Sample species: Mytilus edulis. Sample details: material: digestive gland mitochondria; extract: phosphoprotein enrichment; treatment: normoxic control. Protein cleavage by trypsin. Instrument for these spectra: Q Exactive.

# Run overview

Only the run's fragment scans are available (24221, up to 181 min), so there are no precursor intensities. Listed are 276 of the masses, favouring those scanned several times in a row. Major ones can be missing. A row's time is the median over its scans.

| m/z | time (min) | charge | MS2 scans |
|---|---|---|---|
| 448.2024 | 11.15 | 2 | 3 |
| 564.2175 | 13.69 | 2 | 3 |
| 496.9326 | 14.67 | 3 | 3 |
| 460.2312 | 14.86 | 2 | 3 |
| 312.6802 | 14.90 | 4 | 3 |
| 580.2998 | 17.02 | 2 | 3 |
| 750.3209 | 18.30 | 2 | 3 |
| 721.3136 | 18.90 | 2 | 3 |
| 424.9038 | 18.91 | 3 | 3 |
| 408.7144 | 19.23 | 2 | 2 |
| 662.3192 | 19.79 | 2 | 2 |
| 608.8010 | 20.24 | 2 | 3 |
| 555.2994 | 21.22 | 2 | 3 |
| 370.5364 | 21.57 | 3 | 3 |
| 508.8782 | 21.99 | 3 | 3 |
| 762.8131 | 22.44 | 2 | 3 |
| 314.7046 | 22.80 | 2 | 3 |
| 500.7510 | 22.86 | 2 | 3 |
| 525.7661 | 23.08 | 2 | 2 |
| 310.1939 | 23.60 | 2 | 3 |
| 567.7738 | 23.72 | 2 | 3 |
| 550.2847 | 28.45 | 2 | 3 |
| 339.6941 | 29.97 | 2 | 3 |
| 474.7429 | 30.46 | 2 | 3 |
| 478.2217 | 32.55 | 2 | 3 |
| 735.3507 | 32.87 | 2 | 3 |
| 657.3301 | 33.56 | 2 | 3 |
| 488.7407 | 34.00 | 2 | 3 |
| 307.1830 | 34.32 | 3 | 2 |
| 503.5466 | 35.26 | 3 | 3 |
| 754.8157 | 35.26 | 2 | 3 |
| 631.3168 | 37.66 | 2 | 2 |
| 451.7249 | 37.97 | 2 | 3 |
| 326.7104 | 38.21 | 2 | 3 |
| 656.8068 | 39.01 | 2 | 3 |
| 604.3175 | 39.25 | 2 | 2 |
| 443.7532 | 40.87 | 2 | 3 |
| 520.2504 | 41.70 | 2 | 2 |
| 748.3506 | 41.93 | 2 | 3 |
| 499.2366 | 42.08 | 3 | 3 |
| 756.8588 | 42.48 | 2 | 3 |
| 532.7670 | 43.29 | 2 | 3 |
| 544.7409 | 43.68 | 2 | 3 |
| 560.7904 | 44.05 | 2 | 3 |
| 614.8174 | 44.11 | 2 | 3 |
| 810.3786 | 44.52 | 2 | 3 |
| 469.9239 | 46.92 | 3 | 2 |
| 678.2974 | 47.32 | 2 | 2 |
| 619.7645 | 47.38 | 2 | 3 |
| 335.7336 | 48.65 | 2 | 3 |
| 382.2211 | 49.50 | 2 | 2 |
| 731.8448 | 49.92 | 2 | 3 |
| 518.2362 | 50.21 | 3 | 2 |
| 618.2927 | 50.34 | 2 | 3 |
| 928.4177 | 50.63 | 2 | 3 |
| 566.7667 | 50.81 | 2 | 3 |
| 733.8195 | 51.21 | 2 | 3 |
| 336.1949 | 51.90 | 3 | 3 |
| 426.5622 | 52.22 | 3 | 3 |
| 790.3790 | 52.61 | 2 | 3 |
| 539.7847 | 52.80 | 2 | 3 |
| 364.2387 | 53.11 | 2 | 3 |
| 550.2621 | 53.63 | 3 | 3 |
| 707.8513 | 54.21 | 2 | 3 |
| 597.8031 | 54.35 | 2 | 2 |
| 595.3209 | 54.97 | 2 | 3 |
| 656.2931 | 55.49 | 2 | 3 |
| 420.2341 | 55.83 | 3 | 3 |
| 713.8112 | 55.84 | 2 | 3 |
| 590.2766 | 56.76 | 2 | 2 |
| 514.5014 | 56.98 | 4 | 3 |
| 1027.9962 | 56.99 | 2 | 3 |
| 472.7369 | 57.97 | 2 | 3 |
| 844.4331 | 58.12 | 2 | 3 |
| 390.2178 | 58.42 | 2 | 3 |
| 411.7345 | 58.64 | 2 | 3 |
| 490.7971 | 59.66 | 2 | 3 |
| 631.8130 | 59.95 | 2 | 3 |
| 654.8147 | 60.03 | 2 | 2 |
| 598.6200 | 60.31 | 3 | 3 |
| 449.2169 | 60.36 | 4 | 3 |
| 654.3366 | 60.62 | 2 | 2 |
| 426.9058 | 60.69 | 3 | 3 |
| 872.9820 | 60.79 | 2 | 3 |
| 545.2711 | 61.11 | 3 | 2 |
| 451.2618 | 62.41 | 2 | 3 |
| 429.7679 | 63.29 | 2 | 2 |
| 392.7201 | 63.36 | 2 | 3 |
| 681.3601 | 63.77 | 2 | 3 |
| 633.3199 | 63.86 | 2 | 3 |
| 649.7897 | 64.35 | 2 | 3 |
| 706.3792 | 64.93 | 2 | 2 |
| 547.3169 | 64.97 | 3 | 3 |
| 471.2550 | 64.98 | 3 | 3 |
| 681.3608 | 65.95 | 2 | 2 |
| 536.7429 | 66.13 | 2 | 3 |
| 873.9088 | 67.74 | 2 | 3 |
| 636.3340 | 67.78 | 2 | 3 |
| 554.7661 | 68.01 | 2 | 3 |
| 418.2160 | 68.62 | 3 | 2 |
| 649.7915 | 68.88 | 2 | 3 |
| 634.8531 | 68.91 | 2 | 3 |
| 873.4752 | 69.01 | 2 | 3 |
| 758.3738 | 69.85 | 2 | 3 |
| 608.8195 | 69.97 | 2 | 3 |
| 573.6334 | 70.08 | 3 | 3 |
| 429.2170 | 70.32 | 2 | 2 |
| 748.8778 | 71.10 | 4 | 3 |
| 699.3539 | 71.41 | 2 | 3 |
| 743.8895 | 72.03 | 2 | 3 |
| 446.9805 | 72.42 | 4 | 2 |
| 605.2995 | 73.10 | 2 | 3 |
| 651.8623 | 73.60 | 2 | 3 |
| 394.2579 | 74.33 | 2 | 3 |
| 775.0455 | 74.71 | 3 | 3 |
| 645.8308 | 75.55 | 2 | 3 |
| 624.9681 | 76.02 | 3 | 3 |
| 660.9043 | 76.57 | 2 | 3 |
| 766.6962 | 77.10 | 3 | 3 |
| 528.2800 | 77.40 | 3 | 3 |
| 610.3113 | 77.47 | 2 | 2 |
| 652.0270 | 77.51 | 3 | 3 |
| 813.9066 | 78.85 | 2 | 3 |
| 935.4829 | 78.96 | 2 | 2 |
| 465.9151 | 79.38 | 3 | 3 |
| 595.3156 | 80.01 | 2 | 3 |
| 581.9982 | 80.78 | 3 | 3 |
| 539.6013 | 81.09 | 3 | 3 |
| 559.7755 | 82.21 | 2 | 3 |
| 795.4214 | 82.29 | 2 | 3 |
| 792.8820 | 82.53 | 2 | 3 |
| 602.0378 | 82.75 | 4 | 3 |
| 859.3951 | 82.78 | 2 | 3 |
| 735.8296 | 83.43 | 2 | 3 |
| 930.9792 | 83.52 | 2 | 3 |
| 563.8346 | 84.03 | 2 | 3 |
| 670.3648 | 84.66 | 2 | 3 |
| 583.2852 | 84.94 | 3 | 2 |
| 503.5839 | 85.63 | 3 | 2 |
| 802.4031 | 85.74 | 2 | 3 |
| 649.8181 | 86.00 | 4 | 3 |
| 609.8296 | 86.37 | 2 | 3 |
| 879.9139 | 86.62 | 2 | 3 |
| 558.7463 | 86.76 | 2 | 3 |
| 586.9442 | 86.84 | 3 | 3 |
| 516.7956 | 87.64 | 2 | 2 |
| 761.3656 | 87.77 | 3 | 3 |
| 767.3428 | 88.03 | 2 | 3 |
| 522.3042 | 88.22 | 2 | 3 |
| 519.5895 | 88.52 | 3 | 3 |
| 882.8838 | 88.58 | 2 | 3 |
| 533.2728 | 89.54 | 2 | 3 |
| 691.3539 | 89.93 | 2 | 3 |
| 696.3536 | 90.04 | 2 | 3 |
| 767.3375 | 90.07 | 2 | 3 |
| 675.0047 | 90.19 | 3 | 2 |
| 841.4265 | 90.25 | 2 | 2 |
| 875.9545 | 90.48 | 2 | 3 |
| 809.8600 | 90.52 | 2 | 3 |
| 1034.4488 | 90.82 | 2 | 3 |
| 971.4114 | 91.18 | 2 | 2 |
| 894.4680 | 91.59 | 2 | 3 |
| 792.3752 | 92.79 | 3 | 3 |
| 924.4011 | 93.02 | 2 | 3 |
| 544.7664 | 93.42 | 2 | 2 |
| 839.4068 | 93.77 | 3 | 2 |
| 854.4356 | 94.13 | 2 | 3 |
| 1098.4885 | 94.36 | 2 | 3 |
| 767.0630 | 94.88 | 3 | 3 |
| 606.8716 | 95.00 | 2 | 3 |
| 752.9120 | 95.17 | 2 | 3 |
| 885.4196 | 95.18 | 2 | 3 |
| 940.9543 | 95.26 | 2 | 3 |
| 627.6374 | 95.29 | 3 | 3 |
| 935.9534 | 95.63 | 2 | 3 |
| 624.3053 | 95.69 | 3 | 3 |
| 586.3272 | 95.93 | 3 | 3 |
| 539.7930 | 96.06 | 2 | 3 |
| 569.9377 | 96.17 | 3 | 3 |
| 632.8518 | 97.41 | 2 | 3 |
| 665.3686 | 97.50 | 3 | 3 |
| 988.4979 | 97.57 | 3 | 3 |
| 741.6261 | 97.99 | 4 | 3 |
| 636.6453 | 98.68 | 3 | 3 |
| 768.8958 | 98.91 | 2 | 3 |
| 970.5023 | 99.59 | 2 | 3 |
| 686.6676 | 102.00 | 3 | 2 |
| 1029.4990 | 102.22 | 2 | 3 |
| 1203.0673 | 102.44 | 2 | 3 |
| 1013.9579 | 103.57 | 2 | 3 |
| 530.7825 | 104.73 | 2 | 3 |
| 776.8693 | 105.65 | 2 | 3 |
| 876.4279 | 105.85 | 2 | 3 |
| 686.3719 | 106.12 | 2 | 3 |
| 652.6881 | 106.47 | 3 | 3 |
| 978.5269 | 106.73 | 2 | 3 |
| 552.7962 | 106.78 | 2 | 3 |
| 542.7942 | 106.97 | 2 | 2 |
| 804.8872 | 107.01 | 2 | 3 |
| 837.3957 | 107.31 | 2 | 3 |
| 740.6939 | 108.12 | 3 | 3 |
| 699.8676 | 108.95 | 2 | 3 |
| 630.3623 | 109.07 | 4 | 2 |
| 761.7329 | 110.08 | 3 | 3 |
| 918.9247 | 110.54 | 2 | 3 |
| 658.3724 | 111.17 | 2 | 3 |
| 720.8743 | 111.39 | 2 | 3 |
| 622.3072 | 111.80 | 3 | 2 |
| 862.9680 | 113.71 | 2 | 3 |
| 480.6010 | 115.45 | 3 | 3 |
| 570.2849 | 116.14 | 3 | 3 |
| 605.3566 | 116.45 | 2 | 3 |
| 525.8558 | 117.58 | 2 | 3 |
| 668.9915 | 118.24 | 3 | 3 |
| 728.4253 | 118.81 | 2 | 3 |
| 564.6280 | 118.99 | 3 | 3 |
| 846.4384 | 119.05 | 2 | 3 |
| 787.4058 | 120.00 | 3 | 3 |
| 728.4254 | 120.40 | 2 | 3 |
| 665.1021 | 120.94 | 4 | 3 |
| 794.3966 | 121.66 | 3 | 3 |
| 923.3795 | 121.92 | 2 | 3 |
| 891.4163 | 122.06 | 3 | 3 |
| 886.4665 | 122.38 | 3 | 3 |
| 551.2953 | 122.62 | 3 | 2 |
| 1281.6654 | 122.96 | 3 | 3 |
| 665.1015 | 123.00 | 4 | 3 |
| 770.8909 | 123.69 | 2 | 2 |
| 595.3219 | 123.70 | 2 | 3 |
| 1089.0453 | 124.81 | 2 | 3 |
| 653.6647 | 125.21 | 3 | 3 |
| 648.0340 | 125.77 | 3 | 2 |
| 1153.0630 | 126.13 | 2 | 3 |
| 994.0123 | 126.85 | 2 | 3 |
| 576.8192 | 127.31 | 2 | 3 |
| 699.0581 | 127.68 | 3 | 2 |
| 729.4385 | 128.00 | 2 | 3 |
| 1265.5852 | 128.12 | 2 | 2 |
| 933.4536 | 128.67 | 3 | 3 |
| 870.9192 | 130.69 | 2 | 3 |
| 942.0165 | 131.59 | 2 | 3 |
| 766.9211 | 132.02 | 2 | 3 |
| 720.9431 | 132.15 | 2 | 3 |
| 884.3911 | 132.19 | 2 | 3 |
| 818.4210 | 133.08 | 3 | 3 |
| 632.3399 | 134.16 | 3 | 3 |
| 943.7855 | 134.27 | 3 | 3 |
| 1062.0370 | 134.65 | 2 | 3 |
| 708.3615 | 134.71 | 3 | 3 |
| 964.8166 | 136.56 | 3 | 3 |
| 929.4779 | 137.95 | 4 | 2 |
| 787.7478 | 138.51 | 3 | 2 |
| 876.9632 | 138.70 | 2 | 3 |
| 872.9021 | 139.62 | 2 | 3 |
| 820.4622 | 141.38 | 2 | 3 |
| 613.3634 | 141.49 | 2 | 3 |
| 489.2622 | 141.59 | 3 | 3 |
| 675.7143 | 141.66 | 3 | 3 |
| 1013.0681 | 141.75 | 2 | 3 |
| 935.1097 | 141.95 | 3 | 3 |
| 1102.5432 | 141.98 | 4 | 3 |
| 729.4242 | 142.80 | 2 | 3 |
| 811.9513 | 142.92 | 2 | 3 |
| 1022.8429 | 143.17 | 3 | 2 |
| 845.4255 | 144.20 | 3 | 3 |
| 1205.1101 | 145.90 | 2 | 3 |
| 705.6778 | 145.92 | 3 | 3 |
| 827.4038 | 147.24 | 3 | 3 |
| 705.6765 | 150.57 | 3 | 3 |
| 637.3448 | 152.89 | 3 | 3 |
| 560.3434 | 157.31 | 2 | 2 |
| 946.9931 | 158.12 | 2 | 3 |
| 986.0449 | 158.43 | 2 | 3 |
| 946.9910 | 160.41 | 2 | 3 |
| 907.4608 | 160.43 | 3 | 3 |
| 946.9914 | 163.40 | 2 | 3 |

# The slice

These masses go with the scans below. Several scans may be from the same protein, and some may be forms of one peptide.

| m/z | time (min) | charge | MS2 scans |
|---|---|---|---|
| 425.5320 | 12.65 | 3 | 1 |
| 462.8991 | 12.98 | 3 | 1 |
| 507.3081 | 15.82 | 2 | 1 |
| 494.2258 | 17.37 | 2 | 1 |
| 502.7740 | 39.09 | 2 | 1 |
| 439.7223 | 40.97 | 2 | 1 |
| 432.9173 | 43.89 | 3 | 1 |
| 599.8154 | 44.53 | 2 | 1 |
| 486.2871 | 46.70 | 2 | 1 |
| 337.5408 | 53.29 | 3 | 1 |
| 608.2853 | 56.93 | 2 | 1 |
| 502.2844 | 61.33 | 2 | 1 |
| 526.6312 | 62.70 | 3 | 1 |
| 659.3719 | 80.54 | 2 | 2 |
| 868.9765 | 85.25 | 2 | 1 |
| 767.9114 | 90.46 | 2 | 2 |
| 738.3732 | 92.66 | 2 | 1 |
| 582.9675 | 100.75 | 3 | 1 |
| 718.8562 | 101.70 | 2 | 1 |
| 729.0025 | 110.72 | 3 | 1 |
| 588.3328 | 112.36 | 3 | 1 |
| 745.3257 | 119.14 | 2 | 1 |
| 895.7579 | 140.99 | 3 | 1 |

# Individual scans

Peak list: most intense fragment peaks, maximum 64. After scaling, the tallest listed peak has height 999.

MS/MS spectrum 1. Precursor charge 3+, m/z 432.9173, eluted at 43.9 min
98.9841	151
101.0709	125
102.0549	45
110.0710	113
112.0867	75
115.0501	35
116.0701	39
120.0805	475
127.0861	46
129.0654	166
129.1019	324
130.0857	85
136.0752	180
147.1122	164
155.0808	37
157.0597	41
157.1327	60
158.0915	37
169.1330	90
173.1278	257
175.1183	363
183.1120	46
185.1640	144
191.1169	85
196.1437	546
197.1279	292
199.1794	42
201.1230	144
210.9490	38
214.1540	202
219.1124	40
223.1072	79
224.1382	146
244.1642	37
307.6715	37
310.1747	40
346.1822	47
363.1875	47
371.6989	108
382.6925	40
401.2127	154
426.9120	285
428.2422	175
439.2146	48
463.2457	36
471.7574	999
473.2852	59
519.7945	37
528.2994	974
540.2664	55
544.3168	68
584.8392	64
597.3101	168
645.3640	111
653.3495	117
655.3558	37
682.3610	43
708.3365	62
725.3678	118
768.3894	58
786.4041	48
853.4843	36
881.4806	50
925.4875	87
Putative peptide: QIISLQGRPER
Reliability: 99%
Fragment matches: 101.0709: a1 | 102.0549: immonium E | 112.0867: immonium R-NH3 | 158.0915: y1-NH3 | 173.1278: internal-IS-CO | 175.1183: y1 | 183.1120: internal-IS-H2O | 201.1230: internal-IS | 214.1540: a2 | 224.1382: b2-H2O | 307.6715: y5++ | 363.1875: y6-NH3++ | 371.6989: y6++ | 401.2127: y3 | 426.9120: p-H2O+++ | 428.2422: y7++ | 463.2457: y8-NH3++ | 471.7574: y8++ | 528.2994: y9++ | 584.8392: y10++ | 597.3101: y5-NH3 | 725.3678: y6-NH3 | 925.4875: y8-NH3

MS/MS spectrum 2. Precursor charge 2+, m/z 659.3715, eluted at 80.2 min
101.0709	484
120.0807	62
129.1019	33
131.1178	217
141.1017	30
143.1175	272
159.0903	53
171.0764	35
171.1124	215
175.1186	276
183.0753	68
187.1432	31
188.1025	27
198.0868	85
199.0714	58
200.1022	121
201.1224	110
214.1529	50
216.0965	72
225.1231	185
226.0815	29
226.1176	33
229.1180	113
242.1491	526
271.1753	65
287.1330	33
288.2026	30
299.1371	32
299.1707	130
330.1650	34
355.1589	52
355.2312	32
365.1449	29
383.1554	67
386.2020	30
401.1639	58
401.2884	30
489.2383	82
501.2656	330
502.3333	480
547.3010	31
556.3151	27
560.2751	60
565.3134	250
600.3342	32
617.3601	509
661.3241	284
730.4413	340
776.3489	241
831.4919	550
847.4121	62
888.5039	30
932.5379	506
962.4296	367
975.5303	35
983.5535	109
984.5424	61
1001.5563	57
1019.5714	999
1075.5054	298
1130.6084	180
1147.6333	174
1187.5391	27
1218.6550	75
Putative peptide: VAQSTTIDTLLR
Reliability: 99%
Fragment matches: 101.0709: immonium Q | 143.1175: a2 | 171.1124: b2 | 175.1186: y1 | 188.1025: internal-QS-CO | 198.0868: internal-QS-H2O | 200.1022: internal-AQ | 201.1224: internal-ID-CO | 216.0965: internal-QS | 229.1180: internal-ID | 271.1753: a3 | 287.1330: internal-AQS | 288.2026: y2 | 299.1707: b3 | 330.1650: internal-TID | 386.2020: b4 | 401.2884: y3 | 502.3333: y4 | 565.3134: y10-H2O++ | 600.3342: y5-NH3 | 617.3601: y5 | 730.4413: y6 | 831.4919: y7 | 932.5379: y8 | 1001.5563: y9-H2O | 1019.5714: y9 | 1130.6084: y10-NH3 | 1147.6333: y10 | 1218.6550: y11

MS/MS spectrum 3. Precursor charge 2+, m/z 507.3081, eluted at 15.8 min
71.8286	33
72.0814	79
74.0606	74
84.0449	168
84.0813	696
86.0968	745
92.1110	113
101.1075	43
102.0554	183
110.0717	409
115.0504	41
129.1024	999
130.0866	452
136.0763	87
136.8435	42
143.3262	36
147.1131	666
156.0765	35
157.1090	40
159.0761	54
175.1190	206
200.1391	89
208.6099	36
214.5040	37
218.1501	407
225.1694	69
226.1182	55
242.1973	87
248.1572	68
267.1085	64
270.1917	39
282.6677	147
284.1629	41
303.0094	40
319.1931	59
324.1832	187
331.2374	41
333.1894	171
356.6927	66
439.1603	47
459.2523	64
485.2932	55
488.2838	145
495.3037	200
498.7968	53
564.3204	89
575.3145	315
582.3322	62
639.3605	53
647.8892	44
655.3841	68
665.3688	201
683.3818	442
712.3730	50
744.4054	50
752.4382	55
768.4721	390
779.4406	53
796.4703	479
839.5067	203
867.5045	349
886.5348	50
Putative peptide: RIPQSTLAK
Reliability: 99%
Fragment matches: 74.0606: immonium T | 84.0449: immonium Q-NH3 | 84.0813: immonium K-NH3 | 86.0968: immonium L/I | 101.1075: immonium K | 129.1024: y1-H2O | 130.0866: y1-NH3 | 147.1131: y1 | 200.1391: y2-H2O | 218.1501: y2 | 226.1182: internal-PQ | 242.1973: a2 | 248.1572: b4++ | 270.1917: b2 | 282.6677: b5-H2O++ | 331.2374: y3 | 333.1894: b6-H2O++ | 495.3037: b4 | 498.7968: p-NH3++ | 564.3204: b5-H2O | 582.3322: b5 | 655.3841: a6 | 665.3688: b6-H2O | 683.3818: b6 | 768.4721: a7 | 779.4406: b7-NH3 | 796.4703: b7 | 839.5067: y8-H2O | 867.5045: b8

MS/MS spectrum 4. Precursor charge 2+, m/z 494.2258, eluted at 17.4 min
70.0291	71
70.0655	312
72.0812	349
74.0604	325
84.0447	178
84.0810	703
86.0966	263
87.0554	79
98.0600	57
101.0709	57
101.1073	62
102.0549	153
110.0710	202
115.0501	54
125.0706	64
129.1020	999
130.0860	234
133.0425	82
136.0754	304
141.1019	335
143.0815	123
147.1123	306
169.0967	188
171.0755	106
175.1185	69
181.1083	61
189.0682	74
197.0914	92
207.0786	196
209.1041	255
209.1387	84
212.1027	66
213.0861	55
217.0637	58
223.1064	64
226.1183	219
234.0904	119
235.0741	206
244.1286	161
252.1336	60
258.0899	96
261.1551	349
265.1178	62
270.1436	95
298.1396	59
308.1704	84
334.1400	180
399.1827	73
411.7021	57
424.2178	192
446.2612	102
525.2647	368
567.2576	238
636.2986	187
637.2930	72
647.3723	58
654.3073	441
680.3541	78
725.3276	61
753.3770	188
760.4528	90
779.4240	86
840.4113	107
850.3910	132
Putative peptide: M[+15.9949]SVETYNK
Reliability: 99%
Fragment matches: 72.0812: immonium V | 74.0604: immonium T | 84.0447: immonium E-H2O | 84.0810: immonium K-NH3 | 87.0554: immonium N | 101.1073: immonium K | 102.0549: immonium E | 129.1020: y1-H2O | 130.0860: y1-NH3 | 136.0754: immonium Y | 147.1123: y1 | 171.0755: b2-CH4SO | 207.0786: a2 | 217.0637: b2-H2O | 235.0741: b2 | 244.1286: y2-NH3 | 261.1551: y2 | 270.1436: b3-CH4SO | 334.1400: b3 | 411.7021: y7-H2O++ | 424.2178: y3 | 525.2647: y4 | 636.2986: y5-H2O | 654.3073: y5 | 753.3770: y6 | 840.4113: y7

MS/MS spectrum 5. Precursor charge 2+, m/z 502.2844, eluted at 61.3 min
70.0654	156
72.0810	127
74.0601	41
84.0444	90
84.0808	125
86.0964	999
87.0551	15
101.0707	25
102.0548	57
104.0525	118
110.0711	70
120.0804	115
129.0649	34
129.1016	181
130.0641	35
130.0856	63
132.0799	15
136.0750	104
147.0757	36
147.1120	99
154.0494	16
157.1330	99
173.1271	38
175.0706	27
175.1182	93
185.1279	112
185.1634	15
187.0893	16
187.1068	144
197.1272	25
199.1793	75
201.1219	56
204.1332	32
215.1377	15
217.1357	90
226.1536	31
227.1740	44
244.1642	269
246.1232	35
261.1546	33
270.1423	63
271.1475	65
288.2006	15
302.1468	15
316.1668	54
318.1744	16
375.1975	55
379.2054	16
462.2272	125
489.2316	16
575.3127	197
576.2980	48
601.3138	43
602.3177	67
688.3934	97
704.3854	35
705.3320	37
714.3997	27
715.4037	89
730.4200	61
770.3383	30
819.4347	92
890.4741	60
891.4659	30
Putative peptide: IAMILSGGGGK
Reliability: 99%
Fragment matches: 84.0808: immonium K-NH3 | 86.0964: immonium L/I | 104.0525: immonium M | 129.1016: y1-H2O | 130.0856: y1-NH3 | 147.1120: y1 | 157.1330: a2 | 173.1271: internal-LS-CO | 185.1279: b2 | 187.1068: y2-NH3 | 199.1793: internal-IL-CO | 201.1219: internal-LS | 204.1332: y2 | 227.1740: internal-IL | 261.1546: y3 | 316.1668: b3 | 318.1744: y4 | 375.1975: y5 | 462.2272: y6 | 575.3127: y7 | 688.3934: y8 | 819.4347: y9 | 890.4741: y10

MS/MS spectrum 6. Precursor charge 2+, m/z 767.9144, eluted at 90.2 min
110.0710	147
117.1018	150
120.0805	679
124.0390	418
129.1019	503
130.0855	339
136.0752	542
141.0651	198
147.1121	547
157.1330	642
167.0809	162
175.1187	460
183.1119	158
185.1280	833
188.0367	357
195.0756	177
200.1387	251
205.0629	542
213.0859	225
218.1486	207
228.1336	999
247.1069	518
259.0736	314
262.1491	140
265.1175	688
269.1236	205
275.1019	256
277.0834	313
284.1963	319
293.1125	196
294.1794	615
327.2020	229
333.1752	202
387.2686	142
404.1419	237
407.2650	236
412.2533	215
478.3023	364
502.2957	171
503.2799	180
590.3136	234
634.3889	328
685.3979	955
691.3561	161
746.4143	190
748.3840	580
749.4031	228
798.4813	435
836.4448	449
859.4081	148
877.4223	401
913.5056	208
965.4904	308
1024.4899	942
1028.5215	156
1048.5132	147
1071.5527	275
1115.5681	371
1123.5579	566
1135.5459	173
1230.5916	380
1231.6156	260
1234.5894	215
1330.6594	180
Putative peptide: AIVQVFEGTSGIDAK
Reliability: 90%
Fragment matches: 120.0805: immonium F | 129.1019: y1-H2O | 130.0855: y1-NH3 | 147.1121: y1 | 157.1330: a2 | 185.1280: b2 | 200.1387: y2-H2O | 218.1486: y2 | 284.1963: b3 | 327.2020: internal-VQV | 333.1752: y3 | 412.2533: b4 | 503.2799: y5 | 590.3136: y6 | 691.3561: y7 | 748.3840: y8 | 859.4081: y9-H2O | 877.4223: y9 | 1024.4899: y10 | 1123.5579: y11 | 1234.5894: y12-NH3
Probable second peptide in the scan: EYEM[+15.9949]ESDGVALFK (2+), giving 293.1125: b2 | 294.1794: y2 | 407.2650: y3 | 478.3023: y4 | 634.3889: y6 | 836.4448: y8 | 965.4904: y9

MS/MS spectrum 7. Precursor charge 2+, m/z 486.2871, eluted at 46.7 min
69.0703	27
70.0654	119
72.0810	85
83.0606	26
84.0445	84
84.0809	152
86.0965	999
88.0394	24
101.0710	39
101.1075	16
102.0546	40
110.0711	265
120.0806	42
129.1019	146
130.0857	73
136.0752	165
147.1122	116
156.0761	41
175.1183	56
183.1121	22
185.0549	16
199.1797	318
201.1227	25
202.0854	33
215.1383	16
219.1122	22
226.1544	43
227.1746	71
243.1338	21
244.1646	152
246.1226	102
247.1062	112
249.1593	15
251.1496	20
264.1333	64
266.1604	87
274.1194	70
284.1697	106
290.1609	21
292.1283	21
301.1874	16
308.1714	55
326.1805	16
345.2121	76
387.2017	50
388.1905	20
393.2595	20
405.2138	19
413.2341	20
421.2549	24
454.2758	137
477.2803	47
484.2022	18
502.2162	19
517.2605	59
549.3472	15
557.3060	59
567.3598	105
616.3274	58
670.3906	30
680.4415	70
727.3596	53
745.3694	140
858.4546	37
Putative peptide: QYLIGLHK
Reliability: 99%
Fragment matches: 84.0445: immonium Q-NH3 | 84.0809: immonium K-NH3 | 86.0965: immonium L/I | 101.0710: a1 | 101.1075: immonium K | 110.0711: immonium H | 129.1019: y1-H2O | 130.0857: y1-NH3 | 136.0752: immonium Y | 147.1122: y1 | 251.1496: internal-LH | 264.1333: a2 | 266.1604: y2-H2O | 274.1194: b2-H2O | 284.1697: y2 | 292.1283: b2 | 308.1714: internal-GLH | 387.2017: b3-H2O | 388.1905: b3-NH3 | 405.2138: b3 | 413.2341: b7++ | 421.2549: internal-IGLH | 454.2758: y4 | 477.2803: p-H2O++ | 557.3060: b5-H2O | 567.3598: y5 | 670.3906: b6-H2O | 680.4415: y6
Probable second peptide in the scan: IIEVGDTPK (2+), giving 227.1746: b2 | 244.1646: y2 | 345.2121: y3 | 517.2605: y5 | 616.3274: y6 | 745.3694: y7 | 858.4546: y8

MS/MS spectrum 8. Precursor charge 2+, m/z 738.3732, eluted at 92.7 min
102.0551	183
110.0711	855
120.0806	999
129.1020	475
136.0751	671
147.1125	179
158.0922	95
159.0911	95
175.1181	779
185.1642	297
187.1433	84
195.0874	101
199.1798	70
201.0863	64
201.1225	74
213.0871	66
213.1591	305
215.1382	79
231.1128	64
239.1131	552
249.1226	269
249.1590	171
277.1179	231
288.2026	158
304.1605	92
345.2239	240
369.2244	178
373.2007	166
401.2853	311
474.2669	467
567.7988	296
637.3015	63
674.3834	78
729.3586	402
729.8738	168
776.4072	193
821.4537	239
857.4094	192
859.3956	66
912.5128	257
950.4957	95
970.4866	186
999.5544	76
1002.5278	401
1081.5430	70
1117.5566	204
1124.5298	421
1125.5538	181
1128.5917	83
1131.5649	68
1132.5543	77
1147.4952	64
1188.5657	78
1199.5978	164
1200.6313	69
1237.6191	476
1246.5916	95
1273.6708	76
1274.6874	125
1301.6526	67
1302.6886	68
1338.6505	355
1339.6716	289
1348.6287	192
Putative peptide: HTLC[+71.0371]EFTGDILR
Reliability: 90%
Fragment matches: 102.0551: immonium E | 110.0711: immonium H | 120.0806: immonium F | 158.0922: y1-NH3 | 175.1181: y1 | 187.1433: internal-TL-CO | 215.1382: internal-TL | 231.1128: internal-FT-H2O | 239.1131: b2 | 249.1226: internal-FT | 277.1179: internal-EF | 288.2026: y2 | 401.2853: y3 | 674.3834: y6 | 729.3586: p-H2O++ | 821.4537: y7 | 950.4957: y8 | 1124.5298: y9 | 1237.6191: y10 | 1338.6505: y11

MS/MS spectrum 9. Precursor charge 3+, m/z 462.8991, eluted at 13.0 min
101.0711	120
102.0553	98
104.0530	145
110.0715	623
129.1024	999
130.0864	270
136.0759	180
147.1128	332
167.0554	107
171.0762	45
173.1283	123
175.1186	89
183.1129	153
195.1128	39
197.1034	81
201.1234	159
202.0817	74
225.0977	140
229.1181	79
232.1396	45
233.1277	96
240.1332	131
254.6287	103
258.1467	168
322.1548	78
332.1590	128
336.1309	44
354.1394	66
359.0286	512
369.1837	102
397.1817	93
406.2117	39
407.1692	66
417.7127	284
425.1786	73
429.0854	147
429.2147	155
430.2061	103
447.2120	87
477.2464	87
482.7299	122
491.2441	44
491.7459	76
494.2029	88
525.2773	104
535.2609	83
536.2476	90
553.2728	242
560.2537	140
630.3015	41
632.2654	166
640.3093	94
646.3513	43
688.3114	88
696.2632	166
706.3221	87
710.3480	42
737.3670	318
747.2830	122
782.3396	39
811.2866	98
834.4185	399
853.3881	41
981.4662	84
Putative peptide: KAESHPPYAMQK
Reliability: 99%
Fragment matches: 101.0711: immonium Q | 102.0553: immonium E | 104.0530: immonium M | 110.0715: immonium H | 129.1024: y1-H2O | 130.0864: y1-NH3 | 136.0759: immonium Y | 147.1128: y1 | 183.1129: b2-NH3 | 195.1128: internal-PP | 197.1034: internal-SH-CO | 225.0977: internal-SH | 258.1467: y2-NH3 | 332.1590: internal-PYA | 336.1309: internal-ESH-H2O | 354.1394: internal-ESH | 369.1837: y6++ | 406.2117: y3 | 417.7127: y7++ | 425.1786: internal-AESH | 429.2147: internal-PPYA | 447.2120: b8-NH3++ | 477.2464: y4 | 482.7299: b9-NH3++ | 491.2441: b9++ | 494.2029: internal-YAMQ | 525.2773: a5 | 535.2609: b5-H2O | 536.2476: b5-NH3 | 553.2728: b5 | 560.2537: internal-PPYAM | 640.3093: y5 | 688.3114: internal-PPYAMQ | 737.3670: y6 | 834.4185: y7 | 981.4662: b9

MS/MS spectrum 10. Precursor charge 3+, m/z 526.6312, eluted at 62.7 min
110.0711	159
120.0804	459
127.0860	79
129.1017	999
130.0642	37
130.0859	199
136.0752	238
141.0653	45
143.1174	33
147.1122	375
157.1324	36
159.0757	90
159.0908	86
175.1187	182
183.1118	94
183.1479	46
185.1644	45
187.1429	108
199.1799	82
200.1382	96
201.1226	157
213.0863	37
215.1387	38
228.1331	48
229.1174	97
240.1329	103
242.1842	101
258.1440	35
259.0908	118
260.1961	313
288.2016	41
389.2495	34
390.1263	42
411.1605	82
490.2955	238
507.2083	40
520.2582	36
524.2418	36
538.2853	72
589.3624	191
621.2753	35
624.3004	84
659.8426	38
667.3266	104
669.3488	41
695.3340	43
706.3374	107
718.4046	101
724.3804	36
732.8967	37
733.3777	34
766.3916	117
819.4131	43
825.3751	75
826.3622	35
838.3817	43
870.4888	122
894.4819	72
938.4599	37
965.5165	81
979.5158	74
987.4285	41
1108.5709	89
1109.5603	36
Putative peptide: LKEEIAKVEYDIK
Reliability: 99%
Fragment matches: 129.1017: y1-H2O | 130.0859: y1-NH3 | 136.0752: immonium Y | 147.1122: y1 | 242.1842: b2 | 260.1961: y2 | 507.2083: internal-VEYD | 538.2853: y4 | 659.8426: b11++ | 667.3266: y5 | 724.3804: y12-NH3++ | 732.8967: y12++ | 766.3916: y6 | 894.4819: y7 | 965.5165: y8

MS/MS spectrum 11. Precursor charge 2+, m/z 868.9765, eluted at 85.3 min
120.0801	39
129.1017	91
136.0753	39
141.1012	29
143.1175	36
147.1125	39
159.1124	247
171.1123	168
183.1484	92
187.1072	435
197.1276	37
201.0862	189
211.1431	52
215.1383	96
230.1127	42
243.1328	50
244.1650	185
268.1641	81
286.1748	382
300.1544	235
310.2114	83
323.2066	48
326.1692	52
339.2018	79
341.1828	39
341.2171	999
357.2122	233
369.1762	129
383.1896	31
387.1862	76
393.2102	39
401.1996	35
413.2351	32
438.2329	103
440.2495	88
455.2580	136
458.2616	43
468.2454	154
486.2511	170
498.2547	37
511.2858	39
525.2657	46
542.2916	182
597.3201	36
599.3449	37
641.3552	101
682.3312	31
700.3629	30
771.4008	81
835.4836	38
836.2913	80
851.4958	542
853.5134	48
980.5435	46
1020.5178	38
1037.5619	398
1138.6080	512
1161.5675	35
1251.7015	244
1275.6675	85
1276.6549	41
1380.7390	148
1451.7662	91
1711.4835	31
Putative peptide: unknown

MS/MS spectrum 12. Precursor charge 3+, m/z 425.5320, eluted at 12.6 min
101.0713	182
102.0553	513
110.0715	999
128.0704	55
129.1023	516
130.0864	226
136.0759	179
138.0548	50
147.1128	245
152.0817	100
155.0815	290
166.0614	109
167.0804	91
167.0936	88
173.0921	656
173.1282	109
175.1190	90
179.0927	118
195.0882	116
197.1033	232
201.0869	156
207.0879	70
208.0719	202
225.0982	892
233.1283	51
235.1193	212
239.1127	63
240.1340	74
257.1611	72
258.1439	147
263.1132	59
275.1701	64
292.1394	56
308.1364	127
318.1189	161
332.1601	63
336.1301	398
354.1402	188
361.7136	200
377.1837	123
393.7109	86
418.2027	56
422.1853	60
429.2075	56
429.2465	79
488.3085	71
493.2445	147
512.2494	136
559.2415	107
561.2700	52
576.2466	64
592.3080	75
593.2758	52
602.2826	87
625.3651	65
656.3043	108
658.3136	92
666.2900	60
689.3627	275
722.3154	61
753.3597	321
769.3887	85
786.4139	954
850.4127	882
Putative peptide: AESHPPYAM[+15.9949]QK
Reliability: 99%
Fragment matches: 101.0713: immonium Q | 102.0553: immonium E | 110.0715: immonium H | 129.1023: y1-H2O | 130.0864: y1-NH3 | 136.0759: immonium Y | 147.1128: y1 | 173.0921: a2 | 201.0869: b2 | 257.1611: y2-H2O | 258.1439: y2-NH3 | 275.1701: y2 | 332.1601: internal-PYA | 336.1301: internal-ESH-H2O | 354.1402: internal-ESH | 377.1837: y6++ | 429.2465: y4-CH4SO | 493.2445: y4 | 576.2466: internal-PPYAM[+15.9949] | 592.3080: y5-CH4SO | 593.2758: y10-H2O++ | 602.2826: y10++ | 656.3043: y5 | 689.3627: y6-CH4SO | 753.3597: y6 | 786.4139: y7-CH4SO | 850.4127: y7

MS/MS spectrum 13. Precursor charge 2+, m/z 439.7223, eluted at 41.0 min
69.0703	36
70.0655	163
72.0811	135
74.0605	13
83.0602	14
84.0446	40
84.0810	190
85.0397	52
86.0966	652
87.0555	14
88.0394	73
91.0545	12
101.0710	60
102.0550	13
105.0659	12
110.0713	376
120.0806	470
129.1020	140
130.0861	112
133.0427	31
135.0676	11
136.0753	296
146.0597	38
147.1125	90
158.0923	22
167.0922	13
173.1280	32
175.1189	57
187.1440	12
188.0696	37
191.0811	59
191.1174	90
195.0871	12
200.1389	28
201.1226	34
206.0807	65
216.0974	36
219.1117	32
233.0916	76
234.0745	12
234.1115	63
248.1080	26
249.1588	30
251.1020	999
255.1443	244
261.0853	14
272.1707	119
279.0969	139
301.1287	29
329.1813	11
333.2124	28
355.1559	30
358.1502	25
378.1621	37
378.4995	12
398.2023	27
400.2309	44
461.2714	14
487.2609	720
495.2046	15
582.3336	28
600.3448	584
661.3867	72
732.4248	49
Putative peptide: DYISQPR
Reliability: 99%
Fragment matches: 70.0655: immonium P | 84.0446: immonium Q-NH3 | 86.0966: immonium L/I | 88.0394: a1 | 101.0710: immonium Q | 136.0753: immonium Y | 158.0923: y1-NH3 | 173.1280: internal-IS-CO | 175.1189: y1 | 201.1226: internal-IS | 216.0974: internal-SQ | 251.1020: a2 | 255.1443: y2-NH3 | 261.0853: b2-H2O | 272.1707: y2 | 279.0969: b2 | 329.1813: internal-ISQ | 400.2309: y3 | 487.2609: y4 | 582.3336: y5-H2O | 600.3448: y5

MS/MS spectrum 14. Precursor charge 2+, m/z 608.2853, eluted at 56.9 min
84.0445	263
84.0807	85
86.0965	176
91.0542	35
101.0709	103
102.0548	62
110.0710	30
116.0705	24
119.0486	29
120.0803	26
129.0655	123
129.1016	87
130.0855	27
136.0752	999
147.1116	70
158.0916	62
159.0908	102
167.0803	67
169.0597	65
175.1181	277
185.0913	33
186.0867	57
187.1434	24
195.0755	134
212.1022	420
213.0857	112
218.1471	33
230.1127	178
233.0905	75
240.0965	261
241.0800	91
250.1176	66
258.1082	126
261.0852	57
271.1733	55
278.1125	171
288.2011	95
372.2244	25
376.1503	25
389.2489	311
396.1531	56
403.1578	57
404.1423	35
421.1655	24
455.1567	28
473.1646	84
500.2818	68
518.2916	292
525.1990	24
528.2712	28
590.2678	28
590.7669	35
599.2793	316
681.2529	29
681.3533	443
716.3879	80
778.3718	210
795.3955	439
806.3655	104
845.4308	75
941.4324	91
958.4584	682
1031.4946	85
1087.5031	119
Putative peptide: QEYNYETLR
Reliability: 99%
Fragment matches: 84.0445: immonium E-H2O | 86.0965: immonium L/I | 101.0709: a1 | 102.0548: immonium E | 136.0752: immonium Y | 158.0916: y1-NH3 | 175.1181: y1 | 230.1127: a2 | 240.0965: b2-H2O | 241.0800: b2-NH3 | 250.1176: internal-YN-CO | 258.1082: b2 | 271.1733: y2-NH3 | 278.1125: internal-YN | 288.2011: y2 | 372.2244: y3-NH3 | 389.2489: y3 | 403.1578: b3-H2O | 404.1423: b3-NH3 | 421.1655: b3 | 500.2818: y4-H2O | 518.2916: y4 | 599.2793: p-H2O++ | 681.2529: b5-NH3 | 681.3533: y5 | 778.3718: y6-NH3 | 795.3955: y6 | 941.4324: y7-NH3 | 958.4584: y7 | 1087.5031: y8

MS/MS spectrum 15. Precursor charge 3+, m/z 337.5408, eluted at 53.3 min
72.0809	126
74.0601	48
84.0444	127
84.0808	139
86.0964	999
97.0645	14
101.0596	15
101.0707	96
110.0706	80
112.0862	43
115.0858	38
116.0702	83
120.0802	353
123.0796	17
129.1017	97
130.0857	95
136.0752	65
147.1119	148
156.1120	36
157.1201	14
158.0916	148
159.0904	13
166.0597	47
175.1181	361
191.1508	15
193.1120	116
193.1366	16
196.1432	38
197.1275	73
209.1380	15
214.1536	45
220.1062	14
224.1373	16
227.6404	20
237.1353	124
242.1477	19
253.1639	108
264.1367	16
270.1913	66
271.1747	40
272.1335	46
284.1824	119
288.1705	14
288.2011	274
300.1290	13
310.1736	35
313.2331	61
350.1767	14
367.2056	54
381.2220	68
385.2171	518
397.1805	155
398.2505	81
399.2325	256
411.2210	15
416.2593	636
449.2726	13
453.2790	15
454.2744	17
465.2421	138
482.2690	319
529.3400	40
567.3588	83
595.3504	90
Putative peptide: LRDPLQLR
Reliability: 99%
Fragment matches: 84.0444: immonium Q-NH3 | 86.0964: immonium L/I | 101.0707: immonium Q | 112.0862: immonium R-NH3 | 158.0916: y1-NH3 | 175.1181: y1 | 193.1120: b3++ | 214.1536: internal-LQ-CO | 242.1477: internal-LQ | 253.1639: b2-NH3 | 270.1913: b2 | 271.1747: y2-NH3 | 272.1335: internal-RD | 288.2011: y2 | 367.2056: b3-H2O | 385.2171: b3 | 398.2505: y3-H2O | 399.2325: y3-NH3 | 416.2593: y3 | 454.2744: a4 | 465.2421: b4-NH3 | 482.2690: b4 | 529.3400: y4 | 567.3588: a5 | 595.3504: b5

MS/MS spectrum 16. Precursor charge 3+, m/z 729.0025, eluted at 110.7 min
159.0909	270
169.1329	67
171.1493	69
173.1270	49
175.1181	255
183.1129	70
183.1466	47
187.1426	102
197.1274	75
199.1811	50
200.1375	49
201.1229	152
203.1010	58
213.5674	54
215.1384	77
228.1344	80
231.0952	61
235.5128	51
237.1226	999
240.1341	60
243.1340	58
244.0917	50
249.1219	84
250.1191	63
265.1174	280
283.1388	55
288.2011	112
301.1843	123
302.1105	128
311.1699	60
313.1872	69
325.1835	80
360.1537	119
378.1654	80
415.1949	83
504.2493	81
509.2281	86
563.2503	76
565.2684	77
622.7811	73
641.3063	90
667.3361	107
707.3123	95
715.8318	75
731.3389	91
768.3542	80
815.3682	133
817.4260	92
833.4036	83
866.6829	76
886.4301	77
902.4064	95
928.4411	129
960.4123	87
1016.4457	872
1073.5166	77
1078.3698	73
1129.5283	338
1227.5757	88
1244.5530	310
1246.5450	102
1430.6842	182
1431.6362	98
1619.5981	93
Putative peptide: TYFTELWDIGGSSSHQNSR
Reliability: 99%
Fragment matches: 159.0909: immonium W | 175.1181: y1 | 203.1010: internal-TE-CO | 215.1384: internal-EL-CO | 228.1344: internal-IGG | 231.0952: internal-TE | 237.1226: a2 | 243.1340: internal-EL | 249.1219: internal-FT | 265.1174: b2 | 302.1105: internal-WD | 360.1537: internal-FTE-H2O | 378.1654: internal-FTE | 415.1949: internal-LWD | 504.2493: y4 | 565.2684: y11++ | 622.7811: y12++ | 641.3063: y5 | 707.3123: y13-NH3++ | 815.3682: y7 | 902.4064: y8 | 1016.4457: y10 | 1129.5283: y11 | 1244.5530: y12

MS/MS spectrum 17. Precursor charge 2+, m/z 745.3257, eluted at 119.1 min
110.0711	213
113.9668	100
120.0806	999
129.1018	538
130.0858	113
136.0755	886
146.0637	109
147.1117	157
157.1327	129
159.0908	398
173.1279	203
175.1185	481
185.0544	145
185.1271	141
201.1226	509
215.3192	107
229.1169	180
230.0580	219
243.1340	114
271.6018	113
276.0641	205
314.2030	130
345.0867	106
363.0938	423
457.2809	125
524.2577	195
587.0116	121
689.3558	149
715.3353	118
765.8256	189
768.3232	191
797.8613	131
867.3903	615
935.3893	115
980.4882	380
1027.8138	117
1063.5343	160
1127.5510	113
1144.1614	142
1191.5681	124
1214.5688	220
Putative peptide: C[+57.0215]DSFLVEDWYR
Reliability: 99%
Fragment matches: 120.0806: immonium F | 136.0755: immonium Y | 159.0908: immonium W | 175.1185: y1 | 201.1226: internal-VE-CO | 229.1169: internal-VE | 276.0641: b2 | 345.0867: b3-H2O | 363.0938: b3 | 524.2577: y3 | 768.3232: y5 | 867.3903: y6 | 980.4882: y7 | 1127.5510: y8 | 1214.5688: y9

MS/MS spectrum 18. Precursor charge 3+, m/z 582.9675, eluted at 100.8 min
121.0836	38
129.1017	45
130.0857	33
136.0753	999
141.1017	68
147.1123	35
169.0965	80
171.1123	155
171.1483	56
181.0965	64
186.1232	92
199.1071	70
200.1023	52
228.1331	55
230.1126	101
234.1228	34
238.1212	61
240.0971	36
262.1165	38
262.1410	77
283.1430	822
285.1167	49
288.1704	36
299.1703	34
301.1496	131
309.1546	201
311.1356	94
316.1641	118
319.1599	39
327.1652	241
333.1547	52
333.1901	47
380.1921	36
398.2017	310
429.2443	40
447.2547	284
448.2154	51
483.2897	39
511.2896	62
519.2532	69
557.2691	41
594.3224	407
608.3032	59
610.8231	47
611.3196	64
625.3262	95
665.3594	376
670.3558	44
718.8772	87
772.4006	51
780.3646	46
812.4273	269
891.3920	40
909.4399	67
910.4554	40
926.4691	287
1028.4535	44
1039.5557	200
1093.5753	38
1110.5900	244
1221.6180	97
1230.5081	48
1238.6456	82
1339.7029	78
Putative peptide: none found

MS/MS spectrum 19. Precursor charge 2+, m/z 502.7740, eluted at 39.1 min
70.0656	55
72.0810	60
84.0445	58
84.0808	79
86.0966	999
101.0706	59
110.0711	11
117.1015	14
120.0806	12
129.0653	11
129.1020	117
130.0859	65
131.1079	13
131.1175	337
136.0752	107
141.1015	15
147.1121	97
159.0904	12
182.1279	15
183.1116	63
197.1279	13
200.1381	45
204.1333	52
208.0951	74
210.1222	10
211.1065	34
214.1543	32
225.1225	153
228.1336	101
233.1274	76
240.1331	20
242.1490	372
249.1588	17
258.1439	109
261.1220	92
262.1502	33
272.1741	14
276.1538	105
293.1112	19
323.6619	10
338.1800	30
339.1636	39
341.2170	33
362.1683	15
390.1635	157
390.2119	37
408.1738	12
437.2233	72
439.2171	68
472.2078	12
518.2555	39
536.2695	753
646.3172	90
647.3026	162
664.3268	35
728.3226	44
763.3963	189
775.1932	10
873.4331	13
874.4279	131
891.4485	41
Putative peptide: LQVQPYEK
Reliability: 99%
Fragment matches: 70.0656: immonium P | 72.0810: immonium V | 84.0445: immonium E-H2O | 84.0808: immonium K-NH3 | 86.0966: immonium L/I | 101.0706: immonium Q | 129.1020: y1-H2O | 130.0859: y1-NH3 | 136.0752: immonium Y | 147.1121: y1 | 200.1381: internal-QV-CO | 214.1543: a2 | 225.1225: b2-NH3 | 228.1336: internal-QV | 233.1274: internal-PY-CO | 242.1490: b2 | 258.1439: y2-H2O | 261.1220: internal-PY | 276.1538: y2 | 293.1112: internal-YE | 323.6619: y5-H2O++ | 341.2170: b3 | 390.1635: internal-PYE | 437.2233: y7-H2O++ | 439.2171: y3 | 518.2555: y4-H2O | 536.2695: y4 | 646.3172: y5-H2O | 647.3026: y5-NH3 | 664.3268: y5 | 763.3963: y6 | 874.4279: y7-NH3 | 891.4485: y7

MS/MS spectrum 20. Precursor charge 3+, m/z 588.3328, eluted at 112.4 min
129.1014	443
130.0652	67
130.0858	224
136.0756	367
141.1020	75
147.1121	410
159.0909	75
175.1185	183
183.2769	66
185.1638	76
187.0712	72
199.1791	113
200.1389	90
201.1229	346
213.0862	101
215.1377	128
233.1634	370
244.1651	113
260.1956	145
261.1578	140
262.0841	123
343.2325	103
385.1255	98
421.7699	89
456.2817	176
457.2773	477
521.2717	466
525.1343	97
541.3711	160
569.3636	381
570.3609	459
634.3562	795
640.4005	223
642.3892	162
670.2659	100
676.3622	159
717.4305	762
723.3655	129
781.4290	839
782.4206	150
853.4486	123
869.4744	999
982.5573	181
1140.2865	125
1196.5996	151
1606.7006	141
Putative peptide: KLDVLANDLFINM[+15.9949]LK
Reliability: 99%
Fragment matches: 129.1014: y1-H2O | 130.0858: y1-NH3 | 147.1121: y1 | 233.1634: internal-LF-CO | 260.1956: y2 | 261.1578: internal-LF | 262.0841: internal-NM[+15.9949] | 343.2325: y3-CH4SO | 456.2817: b4 | 457.2773: y4-CH4SO | 521.2717: y4 | 541.3711: a5 | 569.3636: b5 | 570.3609: y5-CH4SO | 634.3562: y5 | 640.4005: b6 | 717.4305: y6-CH4SO | 781.4290: y6 | 869.4744: b8 | 982.5573: b9

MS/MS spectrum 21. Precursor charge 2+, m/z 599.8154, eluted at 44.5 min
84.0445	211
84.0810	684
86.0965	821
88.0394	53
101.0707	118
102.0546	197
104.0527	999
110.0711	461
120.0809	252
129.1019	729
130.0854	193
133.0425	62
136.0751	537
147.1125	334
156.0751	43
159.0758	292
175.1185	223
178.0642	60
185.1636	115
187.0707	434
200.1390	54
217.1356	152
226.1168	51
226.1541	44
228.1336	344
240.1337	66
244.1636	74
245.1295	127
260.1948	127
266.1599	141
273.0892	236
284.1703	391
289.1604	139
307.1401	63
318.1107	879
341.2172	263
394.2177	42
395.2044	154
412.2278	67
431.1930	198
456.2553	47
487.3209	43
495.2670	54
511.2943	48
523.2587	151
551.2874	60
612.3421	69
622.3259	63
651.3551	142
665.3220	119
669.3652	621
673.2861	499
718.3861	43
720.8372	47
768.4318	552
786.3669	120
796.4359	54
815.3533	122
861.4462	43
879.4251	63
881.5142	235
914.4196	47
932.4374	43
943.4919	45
Putative peptide: DAMLVGTVQHK
Reliability: 99%
Fragment matches: 84.0445: immonium Q-NH3 | 84.0810: immonium K-NH3 | 86.0965: immonium L/I | 88.0394: a1 | 101.0707: immonium Q | 104.0527: immonium M | 110.0711: immonium H | 129.1019: y1-H2O | 130.0854: y1-NH3 | 147.1125: y1 | 159.0758: a2 | 187.0707: b2 | 200.1390: internal-VQ-CO | 217.1356: internal-ML-CO | 228.1336: internal-VQ | 245.1295: internal-ML | 266.1599: y2-H2O | 284.1703: y2 | 318.1107: b3 | 394.2177: y3-H2O | 395.2044: y3-NH3 | 412.2278: y3 | 431.1930: b4 | 511.2943: y4 | 612.3421: y5 | 651.3551: y6-H2O | 669.3652: y6 | 768.4318: y7 | 881.5142: y8

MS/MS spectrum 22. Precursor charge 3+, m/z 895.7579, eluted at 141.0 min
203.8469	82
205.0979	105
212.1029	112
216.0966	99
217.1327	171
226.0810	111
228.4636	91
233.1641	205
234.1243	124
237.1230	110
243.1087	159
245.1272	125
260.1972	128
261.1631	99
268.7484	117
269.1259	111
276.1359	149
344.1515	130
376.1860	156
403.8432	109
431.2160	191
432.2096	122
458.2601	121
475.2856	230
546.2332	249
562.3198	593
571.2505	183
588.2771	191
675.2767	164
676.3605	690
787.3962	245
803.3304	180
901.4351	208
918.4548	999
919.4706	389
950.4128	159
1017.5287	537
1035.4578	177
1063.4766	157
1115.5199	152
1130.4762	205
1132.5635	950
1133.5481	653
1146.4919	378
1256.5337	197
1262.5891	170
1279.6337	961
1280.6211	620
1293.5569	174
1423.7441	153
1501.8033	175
Putative peptide: GTANPFWDEQFLFDVNQNSSQLK
Reliability: 99%
Fragment matches: 212.1029: b3-H2O | 216.0966: internal-SQ | 217.1327: internal-PF-CO | 243.1087: internal-NQ | 245.1272: internal-PF | 260.1972: y2 | 276.1359: internal-QF | 344.1515: b4 | 376.1860: internal-LFD | 458.2601: y4-NH3 | 475.2856: y4 | 546.2332: internal-PFWD | 562.3198: y5 | 571.2505: b6-NH3 | 588.2771: b6 | 675.2767: internal-PFWDE | 676.3605: y6 | 787.3962: y7-NH3 | 803.3304: internal-PFWDEQ | 901.4351: y8-NH3 | 918.4548: y8 | 1017.5287: y9 | 1115.5199: y10-NH3 | 1132.5635: y10 | 1146.4919: b10 | 1262.5891: y11-NH3 | 1279.6337: y11 | 1293.5569: b11

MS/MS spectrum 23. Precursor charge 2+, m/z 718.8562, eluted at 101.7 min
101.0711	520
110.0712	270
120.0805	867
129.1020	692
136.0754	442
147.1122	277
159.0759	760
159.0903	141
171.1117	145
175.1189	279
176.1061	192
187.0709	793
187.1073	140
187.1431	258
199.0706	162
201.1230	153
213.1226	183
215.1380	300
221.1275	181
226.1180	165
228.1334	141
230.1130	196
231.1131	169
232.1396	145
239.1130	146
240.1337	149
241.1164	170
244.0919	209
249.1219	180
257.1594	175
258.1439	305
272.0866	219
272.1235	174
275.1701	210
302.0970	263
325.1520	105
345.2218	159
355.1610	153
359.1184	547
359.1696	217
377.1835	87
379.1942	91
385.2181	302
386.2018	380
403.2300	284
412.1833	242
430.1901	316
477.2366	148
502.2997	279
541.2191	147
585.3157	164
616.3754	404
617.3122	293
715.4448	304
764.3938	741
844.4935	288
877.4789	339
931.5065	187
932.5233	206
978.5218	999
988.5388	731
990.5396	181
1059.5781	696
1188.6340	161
Putative peptide: unidentified

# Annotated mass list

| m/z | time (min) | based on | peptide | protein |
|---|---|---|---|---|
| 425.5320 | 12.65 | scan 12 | AESHPPYAM[+15.9949]QK | GHITM (A0A8S3R597) |
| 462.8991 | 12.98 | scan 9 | KAESHPPYAMQK | GHITM (A0A8S3R597) |
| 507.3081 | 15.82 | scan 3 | RIPQSTLAK | Vacuolar proton pump subunit B (A0A8S3QEM3) |
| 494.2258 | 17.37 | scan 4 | M[+15.9949]SVETYNK | Calcium uniporter protein (A0A8S3TRA9) |
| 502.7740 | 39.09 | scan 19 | LQVQPYEK | Calcium uniporter protein (A0A8S3TRA9) |
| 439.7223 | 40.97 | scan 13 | DYISQPR | Vacuolar proton pump subunit B (A0A8S3QEM3) |
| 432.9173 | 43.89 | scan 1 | QIISLQGRPER | C2 domain-containing protein (A0A8S3V1I7) |
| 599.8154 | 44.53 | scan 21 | DAMLVGTVQHK | Paraoxonase (A0A8S3THD7) |
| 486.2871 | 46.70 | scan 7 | QYLIGLHK | Calcium uniporter protein (A0A8S3TRA9) |
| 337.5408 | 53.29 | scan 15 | LRDPLQLR | Calcium uniporter protein (A0A8S3TRA9) |
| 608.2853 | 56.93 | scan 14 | QEYNYETLR | Calcium uniporter protein (A0A8S3TRA9) |
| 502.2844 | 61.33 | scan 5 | IAMILSGGGGK | GHITM (A0A8S3R597) |
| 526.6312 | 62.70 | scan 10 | LKEEIAKVEYDIK | Calcium uniporter protein (A0A8S3TRA9) |
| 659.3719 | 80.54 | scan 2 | VAQSTTIDTLLR | Calcium uniporter protein (A0A8S3TRA9) |
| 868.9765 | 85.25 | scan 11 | unlabelled | - |
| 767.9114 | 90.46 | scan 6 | AIVQVFEGTSGIDAK | Vacuolar proton pump subunit B (A0A8S3QEM3) |
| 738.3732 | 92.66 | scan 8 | HTLC[+71.0371]EFTGDILR | Vacuolar proton pump subunit B (A0A8S3QEM3) |
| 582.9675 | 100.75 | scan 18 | unlabelled | - |
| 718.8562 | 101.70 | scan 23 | unlabelled | - |
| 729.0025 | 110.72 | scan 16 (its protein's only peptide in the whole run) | TYFTELWDIGGSSSHQNSR | Rab-like protein 3 (A0A8S3SBA4) (rests on one peptide) |
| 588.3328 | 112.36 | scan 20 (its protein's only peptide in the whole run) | KLDVLANDLFINM[+15.9949]LK | Fructose-1,6-bisphosphatase isozyme 2 (A0A8S3SR05) (rests on one peptide) |
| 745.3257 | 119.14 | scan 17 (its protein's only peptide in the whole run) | C[+57.0215]DSFLVEDWYR | VWFD domain-containing protein (A0A8S3Q6P2) (rests on one peptide) |
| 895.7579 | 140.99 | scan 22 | GTANPFWDEQFLFDVNQNSSQLK | C2 domain-containing protein (A0A8S3V1I7) |

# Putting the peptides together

- Scans 1 and 22: 2 peptides of C2 domain-containing protein (MEDL_63189, A0A8S3V1I7). These scans cover residues 657-679 and 712-722 of its 990 residues.
- Scans 2, 4, 7, 10, 14, 15 and 19: 7 peptides of Calcium uniporter protein (MEDL_48764, A0A8S3TRA9). These scans cover residues 8-19, 86-93, 161-169, 172-179, 186-206 and 208-215 of its 227 residues.
- Scans 3, 6, 8 and 13: 4 peptides of Vacuolar proton pump subunit B (MEDL_8795, A0A8S3QEM3). These scans cover residues 24-30, 80-106 and 481-489 of its 511 residues.
- Scans 5, 9 and 12: 3 peptides of GHITM (MEDL_16602, A0A8S3R597). These scans cover residues 260-271 and 292-302 of its 304 residues.